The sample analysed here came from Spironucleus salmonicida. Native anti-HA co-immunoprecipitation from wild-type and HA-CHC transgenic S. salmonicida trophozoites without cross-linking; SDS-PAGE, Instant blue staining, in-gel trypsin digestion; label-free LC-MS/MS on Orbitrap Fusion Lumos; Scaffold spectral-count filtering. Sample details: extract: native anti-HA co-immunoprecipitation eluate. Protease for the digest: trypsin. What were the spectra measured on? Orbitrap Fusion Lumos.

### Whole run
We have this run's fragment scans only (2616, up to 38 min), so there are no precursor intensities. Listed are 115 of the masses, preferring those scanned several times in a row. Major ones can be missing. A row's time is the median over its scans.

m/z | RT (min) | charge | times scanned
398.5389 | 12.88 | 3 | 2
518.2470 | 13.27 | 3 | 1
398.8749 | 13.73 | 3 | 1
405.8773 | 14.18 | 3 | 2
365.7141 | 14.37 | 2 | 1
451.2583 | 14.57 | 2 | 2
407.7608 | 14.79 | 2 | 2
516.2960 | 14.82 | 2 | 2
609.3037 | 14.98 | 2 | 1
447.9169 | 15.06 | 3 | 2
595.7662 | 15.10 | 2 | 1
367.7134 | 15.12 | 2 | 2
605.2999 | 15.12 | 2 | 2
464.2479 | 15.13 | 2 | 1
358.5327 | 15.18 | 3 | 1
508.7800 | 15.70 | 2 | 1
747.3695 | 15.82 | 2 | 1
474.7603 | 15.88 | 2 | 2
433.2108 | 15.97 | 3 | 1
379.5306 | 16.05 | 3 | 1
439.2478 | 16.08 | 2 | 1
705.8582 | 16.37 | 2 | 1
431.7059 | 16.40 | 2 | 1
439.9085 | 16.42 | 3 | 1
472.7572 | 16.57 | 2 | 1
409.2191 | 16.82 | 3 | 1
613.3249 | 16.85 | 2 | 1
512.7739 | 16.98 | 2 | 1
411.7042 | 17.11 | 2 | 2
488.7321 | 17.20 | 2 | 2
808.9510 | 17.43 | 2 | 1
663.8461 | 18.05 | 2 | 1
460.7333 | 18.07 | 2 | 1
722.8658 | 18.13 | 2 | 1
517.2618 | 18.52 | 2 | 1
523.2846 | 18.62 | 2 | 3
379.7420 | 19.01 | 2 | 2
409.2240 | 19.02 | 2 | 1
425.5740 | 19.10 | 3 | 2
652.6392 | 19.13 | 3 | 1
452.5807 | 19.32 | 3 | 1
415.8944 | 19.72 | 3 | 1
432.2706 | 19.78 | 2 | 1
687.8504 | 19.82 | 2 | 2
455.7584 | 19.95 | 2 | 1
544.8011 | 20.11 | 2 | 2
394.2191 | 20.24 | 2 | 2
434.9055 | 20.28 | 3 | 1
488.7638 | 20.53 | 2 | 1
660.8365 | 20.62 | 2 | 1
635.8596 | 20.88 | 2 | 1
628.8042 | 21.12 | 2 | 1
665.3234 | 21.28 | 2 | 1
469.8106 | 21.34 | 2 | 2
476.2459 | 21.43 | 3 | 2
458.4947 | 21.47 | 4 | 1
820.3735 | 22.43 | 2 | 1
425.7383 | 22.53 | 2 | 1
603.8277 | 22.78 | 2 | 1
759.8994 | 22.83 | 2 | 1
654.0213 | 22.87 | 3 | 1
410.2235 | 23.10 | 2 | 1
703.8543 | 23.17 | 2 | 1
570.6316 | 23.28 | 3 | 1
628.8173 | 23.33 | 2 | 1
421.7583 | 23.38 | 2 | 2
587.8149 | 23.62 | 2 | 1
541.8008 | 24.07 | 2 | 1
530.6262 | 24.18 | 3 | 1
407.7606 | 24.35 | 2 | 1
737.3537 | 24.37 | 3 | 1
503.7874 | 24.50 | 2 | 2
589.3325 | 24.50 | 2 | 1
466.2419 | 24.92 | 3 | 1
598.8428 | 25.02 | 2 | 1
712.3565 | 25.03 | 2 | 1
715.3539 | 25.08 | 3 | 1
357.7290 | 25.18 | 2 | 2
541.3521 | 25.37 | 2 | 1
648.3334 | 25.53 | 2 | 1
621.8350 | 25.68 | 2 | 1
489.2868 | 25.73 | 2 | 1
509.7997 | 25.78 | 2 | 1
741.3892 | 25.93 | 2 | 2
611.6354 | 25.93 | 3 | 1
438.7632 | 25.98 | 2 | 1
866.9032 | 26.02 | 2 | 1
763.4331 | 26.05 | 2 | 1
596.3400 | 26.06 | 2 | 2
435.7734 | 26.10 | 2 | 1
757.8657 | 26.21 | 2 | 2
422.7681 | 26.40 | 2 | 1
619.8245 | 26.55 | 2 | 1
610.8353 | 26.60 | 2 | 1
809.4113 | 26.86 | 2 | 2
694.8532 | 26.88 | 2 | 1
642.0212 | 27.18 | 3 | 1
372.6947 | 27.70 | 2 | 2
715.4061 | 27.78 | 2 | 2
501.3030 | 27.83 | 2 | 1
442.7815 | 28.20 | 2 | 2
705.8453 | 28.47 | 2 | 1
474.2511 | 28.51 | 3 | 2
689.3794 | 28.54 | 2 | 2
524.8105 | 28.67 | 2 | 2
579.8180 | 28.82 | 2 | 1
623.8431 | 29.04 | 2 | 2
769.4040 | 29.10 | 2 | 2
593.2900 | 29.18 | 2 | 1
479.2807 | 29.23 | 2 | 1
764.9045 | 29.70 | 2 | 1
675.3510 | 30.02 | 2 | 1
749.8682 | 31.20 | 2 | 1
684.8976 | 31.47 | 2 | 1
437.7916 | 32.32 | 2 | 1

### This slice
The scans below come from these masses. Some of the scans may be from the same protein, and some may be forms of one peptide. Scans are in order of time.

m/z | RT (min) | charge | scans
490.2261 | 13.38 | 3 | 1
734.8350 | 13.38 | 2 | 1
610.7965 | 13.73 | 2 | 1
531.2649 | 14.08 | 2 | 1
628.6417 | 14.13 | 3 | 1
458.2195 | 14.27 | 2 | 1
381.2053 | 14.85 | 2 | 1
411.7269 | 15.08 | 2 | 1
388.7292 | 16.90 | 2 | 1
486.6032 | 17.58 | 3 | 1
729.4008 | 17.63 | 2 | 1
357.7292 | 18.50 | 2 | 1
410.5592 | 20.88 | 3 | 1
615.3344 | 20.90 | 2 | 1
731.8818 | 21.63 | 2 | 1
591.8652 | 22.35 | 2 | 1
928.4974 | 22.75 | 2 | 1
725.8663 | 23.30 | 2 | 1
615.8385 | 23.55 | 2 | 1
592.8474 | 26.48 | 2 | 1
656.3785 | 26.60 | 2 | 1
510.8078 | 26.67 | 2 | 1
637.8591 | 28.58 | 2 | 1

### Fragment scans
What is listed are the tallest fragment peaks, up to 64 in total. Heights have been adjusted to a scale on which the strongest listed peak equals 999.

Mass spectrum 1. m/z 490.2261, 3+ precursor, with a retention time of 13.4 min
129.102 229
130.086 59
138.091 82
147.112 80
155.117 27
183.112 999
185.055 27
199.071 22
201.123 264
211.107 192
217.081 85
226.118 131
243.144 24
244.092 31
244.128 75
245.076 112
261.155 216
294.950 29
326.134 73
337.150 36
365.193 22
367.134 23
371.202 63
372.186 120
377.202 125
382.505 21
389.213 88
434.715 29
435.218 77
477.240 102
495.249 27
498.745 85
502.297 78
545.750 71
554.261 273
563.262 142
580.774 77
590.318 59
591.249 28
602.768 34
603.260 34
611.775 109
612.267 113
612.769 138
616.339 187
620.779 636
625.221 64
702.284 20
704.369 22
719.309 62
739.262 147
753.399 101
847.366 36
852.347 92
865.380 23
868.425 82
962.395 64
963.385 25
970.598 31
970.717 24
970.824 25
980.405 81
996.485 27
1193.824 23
Peak annotations:
147.112	y1
261.155	y2
389.213	y3
502.297	y4
616.339	y5
753.399	y6
377.202	y6++
868.425	y7
434.715	y7++
996.485	y8
498.745	y8++
563.262	y9++
620.779	y10++
129.102	y1-H2O
130.086	y1-NH3
243.144	y2-H2O
244.128	y2-NH3
371.202	y3-H2O
372.186	y3-NH3
554.261	y9-H2O++
611.775	y10-H2O++
612.267	y10-NH3++
211.107	b2-H2O
326.134	b3-H2O
201.123	a2
217.081	int(DE-CO)
244.092	int(QD)
245.076	int(DE)
365.193	int(HNI)
367.134	int(DHN)
612.769	y10-NH3++ isotope
Peptide matches:
* EVDEQDHNIQNK (high, 99%)
Protein: Tubulin beta chain (SS50377_28696, A0A9P8RUS2)

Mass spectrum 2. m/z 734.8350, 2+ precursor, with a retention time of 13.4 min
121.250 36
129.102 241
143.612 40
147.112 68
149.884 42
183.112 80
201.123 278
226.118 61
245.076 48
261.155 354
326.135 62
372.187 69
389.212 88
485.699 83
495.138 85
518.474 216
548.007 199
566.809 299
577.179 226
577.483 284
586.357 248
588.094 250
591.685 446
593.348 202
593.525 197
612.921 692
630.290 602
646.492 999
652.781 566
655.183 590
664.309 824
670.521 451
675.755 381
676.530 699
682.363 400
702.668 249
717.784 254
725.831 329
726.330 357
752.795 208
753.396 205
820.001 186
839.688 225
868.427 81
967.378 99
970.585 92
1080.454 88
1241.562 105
Same neutral mass as scan 1, at another charge and at about the same time. Recurring here: scan 1's y1, y2, y3, y6 and y7.
Peak annotations:
147.112	y1
261.155	y2
389.212	y3
753.396	y6
868.427	y7
967.378	b8
1080.454	b9
129.102	y1-H2O
372.187	y3-NH3
326.135	b3-H2O
652.781	b11-H2O++
201.123	a2
725.831	prec-H2O++
726.330	prec-H2O++ isotope
Peptide matches:
* EVDEQDHNIQNK (high, 99%)
Protein: Tubulin beta chain (SS50377_28696, A0A9P8RUS2)

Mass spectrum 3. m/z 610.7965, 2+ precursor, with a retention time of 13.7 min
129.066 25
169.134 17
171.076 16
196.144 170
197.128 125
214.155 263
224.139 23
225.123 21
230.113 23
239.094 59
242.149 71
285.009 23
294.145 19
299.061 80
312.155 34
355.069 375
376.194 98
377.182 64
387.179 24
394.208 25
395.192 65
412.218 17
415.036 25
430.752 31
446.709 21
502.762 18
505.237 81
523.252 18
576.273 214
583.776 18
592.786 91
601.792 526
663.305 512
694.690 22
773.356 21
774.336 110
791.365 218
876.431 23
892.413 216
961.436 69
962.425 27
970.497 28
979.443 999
Peak annotations:
376.194	y3
505.237	y4
576.273	y5
663.305	y6
791.365	y7
892.413	y8
446.709	y8++
979.443	y9
242.149	b2
773.356	y7-H2O
774.336	y7-NH3
387.179	y7-H2O++
961.436	y9-H2O
962.425	y9-NH3
224.139	b2-H2O
225.123	b2-NH3
312.155	b3-NH3
412.218	b4-H2O
214.155	a2
601.792	prec-H2O++
230.113	int(TQ)
Peptide matches:
* QISTQSAENSR (high, 99%)
Protein: Dynein axonemal assembly factor 5 TPR repeats domain-containing protein (SS50377_10605, V6M6S3)

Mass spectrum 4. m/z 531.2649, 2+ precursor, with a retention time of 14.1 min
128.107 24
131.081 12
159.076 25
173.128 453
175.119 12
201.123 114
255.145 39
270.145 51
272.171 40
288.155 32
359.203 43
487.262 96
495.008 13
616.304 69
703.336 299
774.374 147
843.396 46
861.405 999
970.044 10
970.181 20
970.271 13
Peak annotations:
175.119	y1
272.171	y2
359.203	y3
487.262	y4
616.304	y5
774.374	y7
861.405	y8
201.123	b2
288.155	b3
255.145	y2-NH3
843.396	y8-H2O
270.145	b3-H2O
173.128	a2
131.081	int(SA-CO)
159.076	int(SA)
Peptide matches:
* SISASEQSPR (high, 99%)
Protein: Uncharacterized protein (SS50377_17736, V6LEN3)

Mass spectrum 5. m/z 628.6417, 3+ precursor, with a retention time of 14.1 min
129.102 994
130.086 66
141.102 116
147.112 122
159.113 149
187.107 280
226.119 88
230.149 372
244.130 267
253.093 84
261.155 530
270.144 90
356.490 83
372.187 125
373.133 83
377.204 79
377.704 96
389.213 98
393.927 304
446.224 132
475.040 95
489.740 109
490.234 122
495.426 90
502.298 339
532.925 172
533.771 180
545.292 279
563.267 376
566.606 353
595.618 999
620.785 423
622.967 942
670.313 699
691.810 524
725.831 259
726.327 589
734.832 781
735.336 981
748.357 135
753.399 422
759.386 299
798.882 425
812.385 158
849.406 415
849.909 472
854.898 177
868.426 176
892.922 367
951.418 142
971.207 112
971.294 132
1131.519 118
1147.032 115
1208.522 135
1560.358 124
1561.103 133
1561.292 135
Against scan 1, the neutral mass is about 415.25 Da heavier. Shared peaks include scan 1's y2, y3, y4, y6, y6++, y7, y9++ and y10++.
Peak annotations:
147.112	y1
261.155	y2
389.213	y3
502.298	y4
753.399	y6
377.204	y6++
868.426	y7
563.267	y9++
620.785	y10++
670.313	y11++
734.832	y12++
798.882	y13++
532.925	y13+++
849.406	y14++
566.606	y14+++
892.922	y15++
595.618	y15+++
187.107	b2
545.292	b5
759.386	b7
1131.519	b10
691.810	b12++
748.357	b13++
812.385	b14++
129.102	y1-H2O
130.086	y1-NH3
244.130	y2-NH3
372.187	y3-NH3
489.740	y8-H2O++
490.234	y8-NH3++
725.831	y12-H2O++
726.327	y12-NH3++
270.144	b3-H2O
159.113	a2
622.967	prec-NH3+++
230.149	int(TK)
253.093	int(DH)
373.133	int(DEQ)
446.224	int(STKE)
735.336	y12++ isotope
849.909	y14++ isotope
Peptide matches:
* VSTKEVDEQDHNIQNK (high, 99%)
Protein: Tubulin beta chain (SS50377_28696, A0A9P8RUS2)

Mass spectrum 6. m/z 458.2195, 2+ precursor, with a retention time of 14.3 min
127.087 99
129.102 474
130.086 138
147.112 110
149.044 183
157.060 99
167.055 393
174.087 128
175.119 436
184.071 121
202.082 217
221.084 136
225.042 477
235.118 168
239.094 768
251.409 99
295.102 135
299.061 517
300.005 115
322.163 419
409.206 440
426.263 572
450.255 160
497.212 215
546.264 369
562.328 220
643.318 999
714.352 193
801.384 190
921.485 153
Peak annotations:
147.112	y1
409.206	y3
546.264	y4
643.318	y5
322.163	y5++
714.352	y6
801.384	y7
202.082	b2
129.102	y1-H2O
130.086	y1-NH3
184.071	b2-H2O
174.087	a2
497.212	int(PHFD)
Peptide matches:
* NSAPHFDK (high, 99%)
Protein: Dynein axonemal assembly factor 5 TPR repeats domain-containing protein (SS50377_10605, V6M6S3)

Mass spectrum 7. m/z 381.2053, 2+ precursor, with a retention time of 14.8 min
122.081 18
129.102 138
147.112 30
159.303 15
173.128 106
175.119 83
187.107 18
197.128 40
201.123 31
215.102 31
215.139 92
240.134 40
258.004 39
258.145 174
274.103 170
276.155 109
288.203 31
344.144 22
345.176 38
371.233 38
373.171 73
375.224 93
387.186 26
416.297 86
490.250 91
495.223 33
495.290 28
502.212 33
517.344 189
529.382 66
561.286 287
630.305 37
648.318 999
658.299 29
Peak annotations:
147.112	y1
276.155	y2
375.224	y3
490.250	y4
561.286	y5
648.318	y6
201.123	b2
387.186	b4
129.102	y1-H2O
258.145	y2-H2O
630.305	y6-H2O
173.128	a2
187.107	int(DV-CO)
215.102	int(DV)
274.103	int(SAD)
344.144	int(DVE)
373.171	int(SADV)
Peptide matches:
* ISADVEK (high, 98%)
Protein: Dynein axonemal assembly factor 5 TPR repeats domain-containing protein (SS50377_10605, V6M6S3)

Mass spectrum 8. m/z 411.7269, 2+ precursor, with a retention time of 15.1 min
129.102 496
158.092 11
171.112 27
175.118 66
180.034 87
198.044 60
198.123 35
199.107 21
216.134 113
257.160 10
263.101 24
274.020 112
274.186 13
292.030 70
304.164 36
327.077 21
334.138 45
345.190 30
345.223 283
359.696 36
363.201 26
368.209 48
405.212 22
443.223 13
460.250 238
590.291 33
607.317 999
Peak annotations:
175.118	y1
274.186	y2
345.223	y3
460.250	y4
607.317	y5
304.164	y5++
368.209	y6++
216.134	b2
363.201	b3
158.092	y1-NH3
257.160	y2-NH3
443.223	y4-NH3
590.291	y5-NH3
359.696	y6-NH3++
198.123	b2-H2O
199.107	b2-NH3
345.190	b3-H2O
171.112	int(AV)
263.101	int(FD)
334.138	int(FDA)
Peptide matches:
* SKFDAVR (high, 99%)
Protein: Dynein axonemal assembly factor 5 TPR repeats domain-containing protein (SS50377_10605, V6M6S3)

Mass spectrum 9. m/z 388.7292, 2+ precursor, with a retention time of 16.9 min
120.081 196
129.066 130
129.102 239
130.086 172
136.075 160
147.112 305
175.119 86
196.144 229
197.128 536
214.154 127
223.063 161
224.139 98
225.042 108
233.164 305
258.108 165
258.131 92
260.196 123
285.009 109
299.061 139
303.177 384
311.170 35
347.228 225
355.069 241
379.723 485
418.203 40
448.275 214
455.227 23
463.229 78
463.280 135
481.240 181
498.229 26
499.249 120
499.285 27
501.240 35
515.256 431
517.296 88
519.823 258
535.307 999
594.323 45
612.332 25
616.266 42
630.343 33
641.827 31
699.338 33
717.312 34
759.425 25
Peak annotations:
147.112	y1
260.196	y2
347.228	y3
448.275	y4
535.307	y5
630.343	b6
129.102	y1-H2O
130.086	y1-NH3
517.296	y5-H2O
224.139	b2-H2O
311.170	b3-H2O
499.249	b5-H2O
612.332	b6-H2O
214.154	a2
379.723	prec-H2O++
Peptide matches:
* QISTSLK (fairly high, 95%)
Protein: Cleavage and polyadenylation specificity factor 100 kDa subunit (SS50377_17958, V6LED6)

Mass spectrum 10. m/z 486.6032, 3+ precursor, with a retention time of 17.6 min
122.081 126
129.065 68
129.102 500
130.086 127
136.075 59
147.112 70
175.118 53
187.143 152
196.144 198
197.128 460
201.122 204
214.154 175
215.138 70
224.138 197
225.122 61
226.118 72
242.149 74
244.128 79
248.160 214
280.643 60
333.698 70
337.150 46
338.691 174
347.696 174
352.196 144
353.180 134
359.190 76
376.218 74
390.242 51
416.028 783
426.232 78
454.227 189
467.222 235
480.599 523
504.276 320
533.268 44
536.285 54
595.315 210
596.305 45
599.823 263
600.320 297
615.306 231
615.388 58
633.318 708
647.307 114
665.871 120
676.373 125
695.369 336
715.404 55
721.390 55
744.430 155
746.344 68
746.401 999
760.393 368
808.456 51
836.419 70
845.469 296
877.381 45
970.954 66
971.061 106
Peak annotations:
147.112	y1
248.160	y2
376.218	y3
504.276	y4
633.318	y5
746.401	y6
845.469	y7
242.149	b2
129.102	y1-H2O
130.086	y1-NH3
359.190	y3-NH3
244.128	y4-NH3++
615.306	y5-H2O
536.285	y9-NH3++
599.823	y10-H2O++
600.320	y10-NH3++
224.138	b2-H2O
225.122	b2-NH3
352.196	b3-H2O
353.180	b3-NH3
467.222	b4-H2O
595.315	b5-H2O
596.305	b5-NH3
695.369	b6-NH3
347.696	b6-H2O++
808.456	b7-NH3
214.154	a2
480.599	prec-H2O+++
Peptide matches:
* QLQDKVLEQQTK (high, 99%)
Protein: Uncharacterized protein (SS50377_17736, V6LEN3)

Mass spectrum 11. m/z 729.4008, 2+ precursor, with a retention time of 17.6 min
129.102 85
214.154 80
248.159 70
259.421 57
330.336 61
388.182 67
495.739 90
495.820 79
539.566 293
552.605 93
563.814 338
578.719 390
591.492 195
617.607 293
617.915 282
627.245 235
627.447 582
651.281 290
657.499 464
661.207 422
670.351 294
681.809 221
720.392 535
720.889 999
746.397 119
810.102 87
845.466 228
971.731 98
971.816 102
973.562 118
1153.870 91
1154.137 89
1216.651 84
The same neutral mass as scan 10, at another charge and at about the same time. Recurring here: scan 10's y2, y6 and y7.
Peak annotations:
248.159	y2
746.397	y6
845.466	y7
973.562	y8
1216.651	y10
129.102	y1-H2O
214.154	a2
720.392	prec-H2O++
720.889	prec-NH3++
Peptide matches:
* QLQDKVLEQQTK (fairly high, 90%)
Protein: Uncharacterized protein (SS50377_17736, V6LEN3)

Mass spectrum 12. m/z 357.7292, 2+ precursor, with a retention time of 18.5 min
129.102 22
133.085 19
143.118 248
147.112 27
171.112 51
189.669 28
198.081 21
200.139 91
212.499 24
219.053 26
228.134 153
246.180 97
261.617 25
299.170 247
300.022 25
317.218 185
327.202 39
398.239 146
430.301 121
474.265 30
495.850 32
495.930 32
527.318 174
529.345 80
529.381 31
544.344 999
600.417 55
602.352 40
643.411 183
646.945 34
Peak annotations:
147.112	y1
246.180	y2
317.218	y3
430.301	y4
544.344	y5
643.411	y6
171.112	b2
398.239	b4
129.102	y1-H2O
527.318	y5-NH3
143.118	a2
200.139	int(NI-CO)
228.134	int(NI)
299.170	int(NIA)
327.202	int(VNI)
Peptide matches:
* AVNIAVK (high, 98%)
Protein: Dynein axonemal assembly factor 5 TPR repeats domain-containing protein (SS50377_10605, V6M6S3)

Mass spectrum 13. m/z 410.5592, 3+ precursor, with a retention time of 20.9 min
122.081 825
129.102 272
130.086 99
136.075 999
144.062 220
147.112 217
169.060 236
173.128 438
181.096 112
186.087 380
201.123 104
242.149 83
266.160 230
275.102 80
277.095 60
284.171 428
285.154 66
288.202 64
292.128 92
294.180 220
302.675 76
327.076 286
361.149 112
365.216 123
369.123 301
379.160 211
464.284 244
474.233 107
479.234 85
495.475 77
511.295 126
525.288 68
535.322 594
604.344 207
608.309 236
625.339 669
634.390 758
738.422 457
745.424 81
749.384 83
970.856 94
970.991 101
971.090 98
Peak annotations:
147.112	y1
284.171	y2
511.295	y4
625.339	y5
738.422	y6
292.128	b2
379.160	b3
129.102	y1-H2O
130.086	y1-NH3
266.160	y2-H2O
608.309	y5-NH3
525.288	y9-NH3++
275.102	b2-NH3
361.149	b3-H2O
474.233	b4-H2O
479.234	int(NNIH)
136.075	imm. Y
Peptide matches:
* YQSLINNIHK (high, 99%)
Protein: Uncharacterized protein (SS50377_18818, V6LBF0)

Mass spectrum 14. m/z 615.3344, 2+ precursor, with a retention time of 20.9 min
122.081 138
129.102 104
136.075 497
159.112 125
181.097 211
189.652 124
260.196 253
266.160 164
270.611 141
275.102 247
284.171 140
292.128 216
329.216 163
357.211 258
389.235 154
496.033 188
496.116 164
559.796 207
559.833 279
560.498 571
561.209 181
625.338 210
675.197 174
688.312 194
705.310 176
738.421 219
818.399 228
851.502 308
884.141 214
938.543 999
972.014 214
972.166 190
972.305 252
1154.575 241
The same neutral mass as scan 13, in a different charge state and at about the same time. Shared peaks include that scan's b2, y2, y5 and y6.
Peak annotations:
284.171	y2
625.338	y5
738.421	y6
851.502	y7
938.543	y8
292.128	b2
129.102	y1-H2O
266.160	y2-H2O
275.102	b2-NH3
136.075	imm. Y
Peptide matches:
* YQSLINNIHK (high, 99%)
Protein: Uncharacterized protein (SS50377_18818, V6LBF0)

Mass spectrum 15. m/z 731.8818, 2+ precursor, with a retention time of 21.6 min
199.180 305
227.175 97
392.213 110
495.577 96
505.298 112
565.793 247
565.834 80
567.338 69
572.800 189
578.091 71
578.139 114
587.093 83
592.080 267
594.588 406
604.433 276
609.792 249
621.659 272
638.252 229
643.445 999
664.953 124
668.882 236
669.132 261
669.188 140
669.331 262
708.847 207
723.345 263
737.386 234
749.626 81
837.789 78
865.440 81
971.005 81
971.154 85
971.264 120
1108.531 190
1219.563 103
Peak annotations:
392.213	y4
505.298	y5
737.386	y7
865.440	y8
1108.531	y10
227.175	b2
1219.563	y11-NH3
609.792	y11-H2O++
199.180	a2
Peptide matches:
* ILQENQTMLGTSK (high, 99%)
Protein: Uncharacterized protein (SS50377_17736, V6LEN3)

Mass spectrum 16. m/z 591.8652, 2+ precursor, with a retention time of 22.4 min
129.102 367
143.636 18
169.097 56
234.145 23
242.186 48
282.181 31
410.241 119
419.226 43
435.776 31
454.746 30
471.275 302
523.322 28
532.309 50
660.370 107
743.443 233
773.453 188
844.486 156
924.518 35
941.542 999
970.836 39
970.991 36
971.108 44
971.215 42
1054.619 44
Peak annotations:
234.145	y2
419.226	y4
532.309	y5
660.370	y6
773.453	y7
844.486	y8
941.542	y9
471.275	y9++
1054.619	y10
242.186	b2
129.102	y1-H2O
924.518	y9-NH3
169.097	int(PA)
282.181	int(IPA)
410.241	int(PALQ)
523.322	int(PALQI)
Peptide matches:
* KIPALQIANSK (high, 99%)
Protein: Cleavage and polyadenylation specificity factor 100 kDa subunit (SS50377_17958, V6LED6)

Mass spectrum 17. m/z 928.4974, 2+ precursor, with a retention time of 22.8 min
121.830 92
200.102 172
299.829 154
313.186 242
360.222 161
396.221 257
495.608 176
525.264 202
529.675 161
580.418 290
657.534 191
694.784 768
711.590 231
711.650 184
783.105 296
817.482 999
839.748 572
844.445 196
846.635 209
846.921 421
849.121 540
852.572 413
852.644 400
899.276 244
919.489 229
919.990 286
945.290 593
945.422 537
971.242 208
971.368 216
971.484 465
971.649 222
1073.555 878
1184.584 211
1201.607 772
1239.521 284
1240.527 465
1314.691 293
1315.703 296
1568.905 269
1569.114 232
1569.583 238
Peak annotations:
360.222	y3
844.445	y7
1073.555	y9
1201.607	y10
1314.691	y11
200.102	b2
313.186	b3
1184.584	y10-NH3
396.221	b4-H2O
525.264	b5-NH3
919.489	prec-H2O++
919.990	prec-NH3++
1315.703	y11 isotope
Peptide matches:
* QALTQLQTQNQIENVK (fairly high, 90%)
Protein: Uncharacterized protein (SS50377_17736, V6LEN3)

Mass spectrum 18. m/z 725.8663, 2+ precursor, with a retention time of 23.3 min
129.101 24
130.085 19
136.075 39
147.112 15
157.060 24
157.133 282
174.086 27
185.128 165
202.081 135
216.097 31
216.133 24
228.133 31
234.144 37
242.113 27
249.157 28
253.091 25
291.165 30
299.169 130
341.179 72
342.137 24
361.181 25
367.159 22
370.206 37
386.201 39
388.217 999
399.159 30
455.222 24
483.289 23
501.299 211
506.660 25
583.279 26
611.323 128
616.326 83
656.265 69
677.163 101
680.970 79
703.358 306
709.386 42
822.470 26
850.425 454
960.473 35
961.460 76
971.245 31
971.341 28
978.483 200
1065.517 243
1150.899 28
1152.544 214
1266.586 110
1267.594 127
Peak annotations:
147.112	y1
234.144	y2
291.165	y3
388.217	y4
501.299	y5
616.326	y6
703.358	y7
850.425	y8
978.483	y9
1065.517	y10
1152.544	y11
1266.586	y12
185.128	b2
299.169	b3
386.201	b4
129.101	y1-H2O
130.085	y1-NH3
216.133	y2-H2O
370.206	y4-H2O
483.289	y5-H2O
960.473	y9-H2O
961.460	y9-NH3
455.222	b5-H2O
583.279	b6-H2O
157.133	a2
174.086	int(NS-CO)
202.081	int(NS)
216.097	int(SQ)
228.133	int(LN)
242.113	int(PGS)
1267.594	y12 isotope
Peptide matches:
* ALNSSQFSDLPGSK (high, 99%)
Protein: Uncharacterized protein (SS50377_17736, V6LEN3)

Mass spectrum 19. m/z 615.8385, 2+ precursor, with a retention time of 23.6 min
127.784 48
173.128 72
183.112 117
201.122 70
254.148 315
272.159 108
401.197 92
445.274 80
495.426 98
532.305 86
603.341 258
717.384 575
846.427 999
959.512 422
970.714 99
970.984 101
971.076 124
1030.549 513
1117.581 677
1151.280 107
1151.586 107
Peak annotations:
445.274	y4
532.305	y5
603.341	y6
717.384	y7
846.427	y8
959.512	y9
1030.549	y10
1117.581	y11
201.122	b2
272.159	b3
183.112	b2-H2O
254.148	b3-H2O
173.128	a2
Peptide matches:
* ISALENASNALK (high, 99%)
Protein: Uncharacterized protein (SS50377_17736, V6LEN3)

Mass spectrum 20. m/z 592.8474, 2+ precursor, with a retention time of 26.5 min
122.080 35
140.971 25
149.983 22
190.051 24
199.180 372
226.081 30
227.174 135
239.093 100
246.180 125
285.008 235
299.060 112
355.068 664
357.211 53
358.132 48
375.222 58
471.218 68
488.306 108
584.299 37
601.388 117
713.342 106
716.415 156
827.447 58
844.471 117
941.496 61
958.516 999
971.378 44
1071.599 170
Peak annotations:
246.180	y2
375.222	y3
488.306	y4
601.388	y5
716.415	y6
844.471	y7
958.516	y8
1071.599	y9
227.174	b2
584.299	b5
357.211	y3-H2O
827.447	y7-NH3
941.496	y8-NH3
199.180	a2
358.132	int(NQD)
471.218	int(INQD)
Peptide matches:
* IINQDLLEVK (high, 99%)
Protein: Uncharacterized protein (SS50377_17736, V6LEN3)

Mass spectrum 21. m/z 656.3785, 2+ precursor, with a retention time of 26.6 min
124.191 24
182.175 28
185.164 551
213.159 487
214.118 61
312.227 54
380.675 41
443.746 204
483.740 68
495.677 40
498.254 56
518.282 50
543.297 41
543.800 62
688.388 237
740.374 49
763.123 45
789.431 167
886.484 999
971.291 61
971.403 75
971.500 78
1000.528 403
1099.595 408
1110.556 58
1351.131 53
Peak annotations:
518.282	y4
688.388	y6
789.431	y7
886.484	y8
443.746	y8++
1000.528	y9
1099.595	y10
213.159	b2
312.227	b3
185.164	a2
214.118	int(VN)
498.254	int(PTGLE)
Peptide matches:
* VIVNPTGLEIEK (high, 99%)
Protein: Cleavage and polyadenylation specificity factor 100 kDa subunit (SS50377_17958, V6LED6)

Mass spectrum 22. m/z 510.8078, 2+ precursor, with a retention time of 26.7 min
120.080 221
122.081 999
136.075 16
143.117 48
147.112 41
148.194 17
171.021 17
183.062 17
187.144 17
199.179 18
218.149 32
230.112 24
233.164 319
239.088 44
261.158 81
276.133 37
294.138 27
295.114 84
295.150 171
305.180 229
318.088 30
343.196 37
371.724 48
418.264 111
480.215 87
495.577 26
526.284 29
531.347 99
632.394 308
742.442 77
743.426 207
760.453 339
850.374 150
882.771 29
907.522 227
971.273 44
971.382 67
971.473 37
Peak annotations:
147.112	y1
218.149	y2
305.180	y3
418.264	y4
531.347	y5
632.394	y6
760.453	y7
907.522	y8
261.158	b2
742.442	y7-H2O
743.426	y7-NH3
371.724	y7-H2O++
233.164	a2
230.112	int(QT)
276.133	int(FQ)
343.196	int(QTL)
120.080	imm. F
Peptide matches:
* IFQTLISAK (high, 99%)
Protein: Cleavage and polyadenylation specificity factor 100 kDa subunit (SS50377_17958, V6LED6)

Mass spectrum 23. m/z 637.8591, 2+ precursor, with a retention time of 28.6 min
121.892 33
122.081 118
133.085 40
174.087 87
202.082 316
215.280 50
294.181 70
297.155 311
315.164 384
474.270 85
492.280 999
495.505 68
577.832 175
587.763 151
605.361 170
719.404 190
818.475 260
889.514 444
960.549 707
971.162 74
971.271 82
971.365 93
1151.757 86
Peak annotations:
294.181	y2
492.280	y4
605.361	y5
719.404	y6
818.475	y7
889.514	y8
960.549	y9
202.082	b2
315.164	b3
474.270	y4-H2O
297.155	b3-H2O
174.087	a2
Peptide matches:
* NSIAAVNIPTFK (high, 99%)
Protein: Cleavage and polyadenylation specificity factor 100 kDa subunit (SS50377_17958, V6LED6)

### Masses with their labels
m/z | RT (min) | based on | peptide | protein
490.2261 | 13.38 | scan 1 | EVDEQDHNIQNK | Tubulin beta chain (A0A9P8RUS2)
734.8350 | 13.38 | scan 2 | EVDEQDHNIQNK | Tubulin beta chain (A0A9P8RUS2)
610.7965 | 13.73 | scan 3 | QISTQSAENSR | Dynein axonemal assembly factor 5 TPR repeats domain-containing protein (V6M6S3)
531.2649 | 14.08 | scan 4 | SISASEQSPR | Uncharacterized protein (V6LEN3)
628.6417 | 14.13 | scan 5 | VSTKEVDEQDHNIQNK | Tubulin beta chain (A0A9P8RUS2)
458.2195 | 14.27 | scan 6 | NSAPHFDK | Dynein axonemal assembly factor 5 TPR repeats domain-containing protein (V6M6S3)
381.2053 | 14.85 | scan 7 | ISADVEK | Dynein axonemal assembly factor 5 TPR repeats domain-containing protein (V6M6S3)
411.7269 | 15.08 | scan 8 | SKFDAVR | Dynein axonemal assembly factor 5 TPR repeats domain-containing protein (V6M6S3)
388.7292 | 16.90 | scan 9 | QISTSLK | Cleavage and polyadenylation specificity factor 100 kDa subunit (V6LED6)
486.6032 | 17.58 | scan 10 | QLQDKVLEQQTK | Uncharacterized protein (V6LEN3)
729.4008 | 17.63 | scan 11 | QLQDKVLEQQTK | Uncharacterized protein (V6LEN3)
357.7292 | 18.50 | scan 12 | AVNIAVK | Dynein axonemal assembly factor 5 TPR repeats domain-containing protein (V6M6S3)
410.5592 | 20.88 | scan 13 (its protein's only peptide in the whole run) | YQSLINNIHK | Uncharacterized protein (V6LBF0) (rests on one peptide)
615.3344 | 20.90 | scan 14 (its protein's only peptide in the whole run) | YQSLINNIHK | Uncharacterized protein (V6LBF0) (rests on one peptide)
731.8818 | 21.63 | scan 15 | ILQENQTMLGTSK | Uncharacterized protein (V6LEN3)
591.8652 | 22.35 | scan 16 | KIPALQIANSK | Cleavage and polyadenylation specificity factor 100 kDa subunit (V6LED6)
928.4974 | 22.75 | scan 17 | QALTQLQTQNQIENVK | Uncharacterized protein (V6LEN3)
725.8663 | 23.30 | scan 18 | ALNSSQFSDLPGSK | Uncharacterized protein (V6LEN3)
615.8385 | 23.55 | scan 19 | ISALENASNALK | Uncharacterized protein (V6LEN3)
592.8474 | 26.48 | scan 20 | IINQDLLEVK | Uncharacterized protein (V6LEN3)
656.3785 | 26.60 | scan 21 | VIVNPTGLEIEK | Cleavage and polyadenylation specificity factor 100 kDa subunit (V6LED6)
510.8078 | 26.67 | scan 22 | IFQTLISAK | Cleavage and polyadenylation specificity factor 100 kDa subunit (V6LED6)
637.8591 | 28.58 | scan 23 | NSIAAVNIPTFK | Cleavage and polyadenylation specificity factor 100 kDa subunit (V6LED6)

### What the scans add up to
- Scans 1, 2 and 5: 2 peptides of Tubulin beta chain (SS50377_28696, A0A9P8RUS2). These scans cover residues 321-336 of its 445 residues.
- Scans 3, 6, 7, 8 and 12: 5 peptides of Dynein axonemal assembly factor 5 TPR repeats domain-containing protein (SS50377_10605, V6M6S3). These scans cover residues 49-55, 318-325, 423-433, 619-625 and 629-635 of its 867 residues.
- Scans 4, 10, 11, 15, 17, 18, 19 and 20: 7 peptides of Uncharacterized protein (SS50377_17736, V6LEN3). These scans cover residues 129-140, 340-355, 418-452, 473-482 and 508-521 of its 689 residues.
- Scans 9, 16, 21, 22 and 23: 5 peptides of Cleavage and polyadenylation specificity factor 100 kDa subunit (SS50377_17958, V6LED6). These scans cover residues 203-220, 335-343, 539-550 and 626-637 of its 804 residues.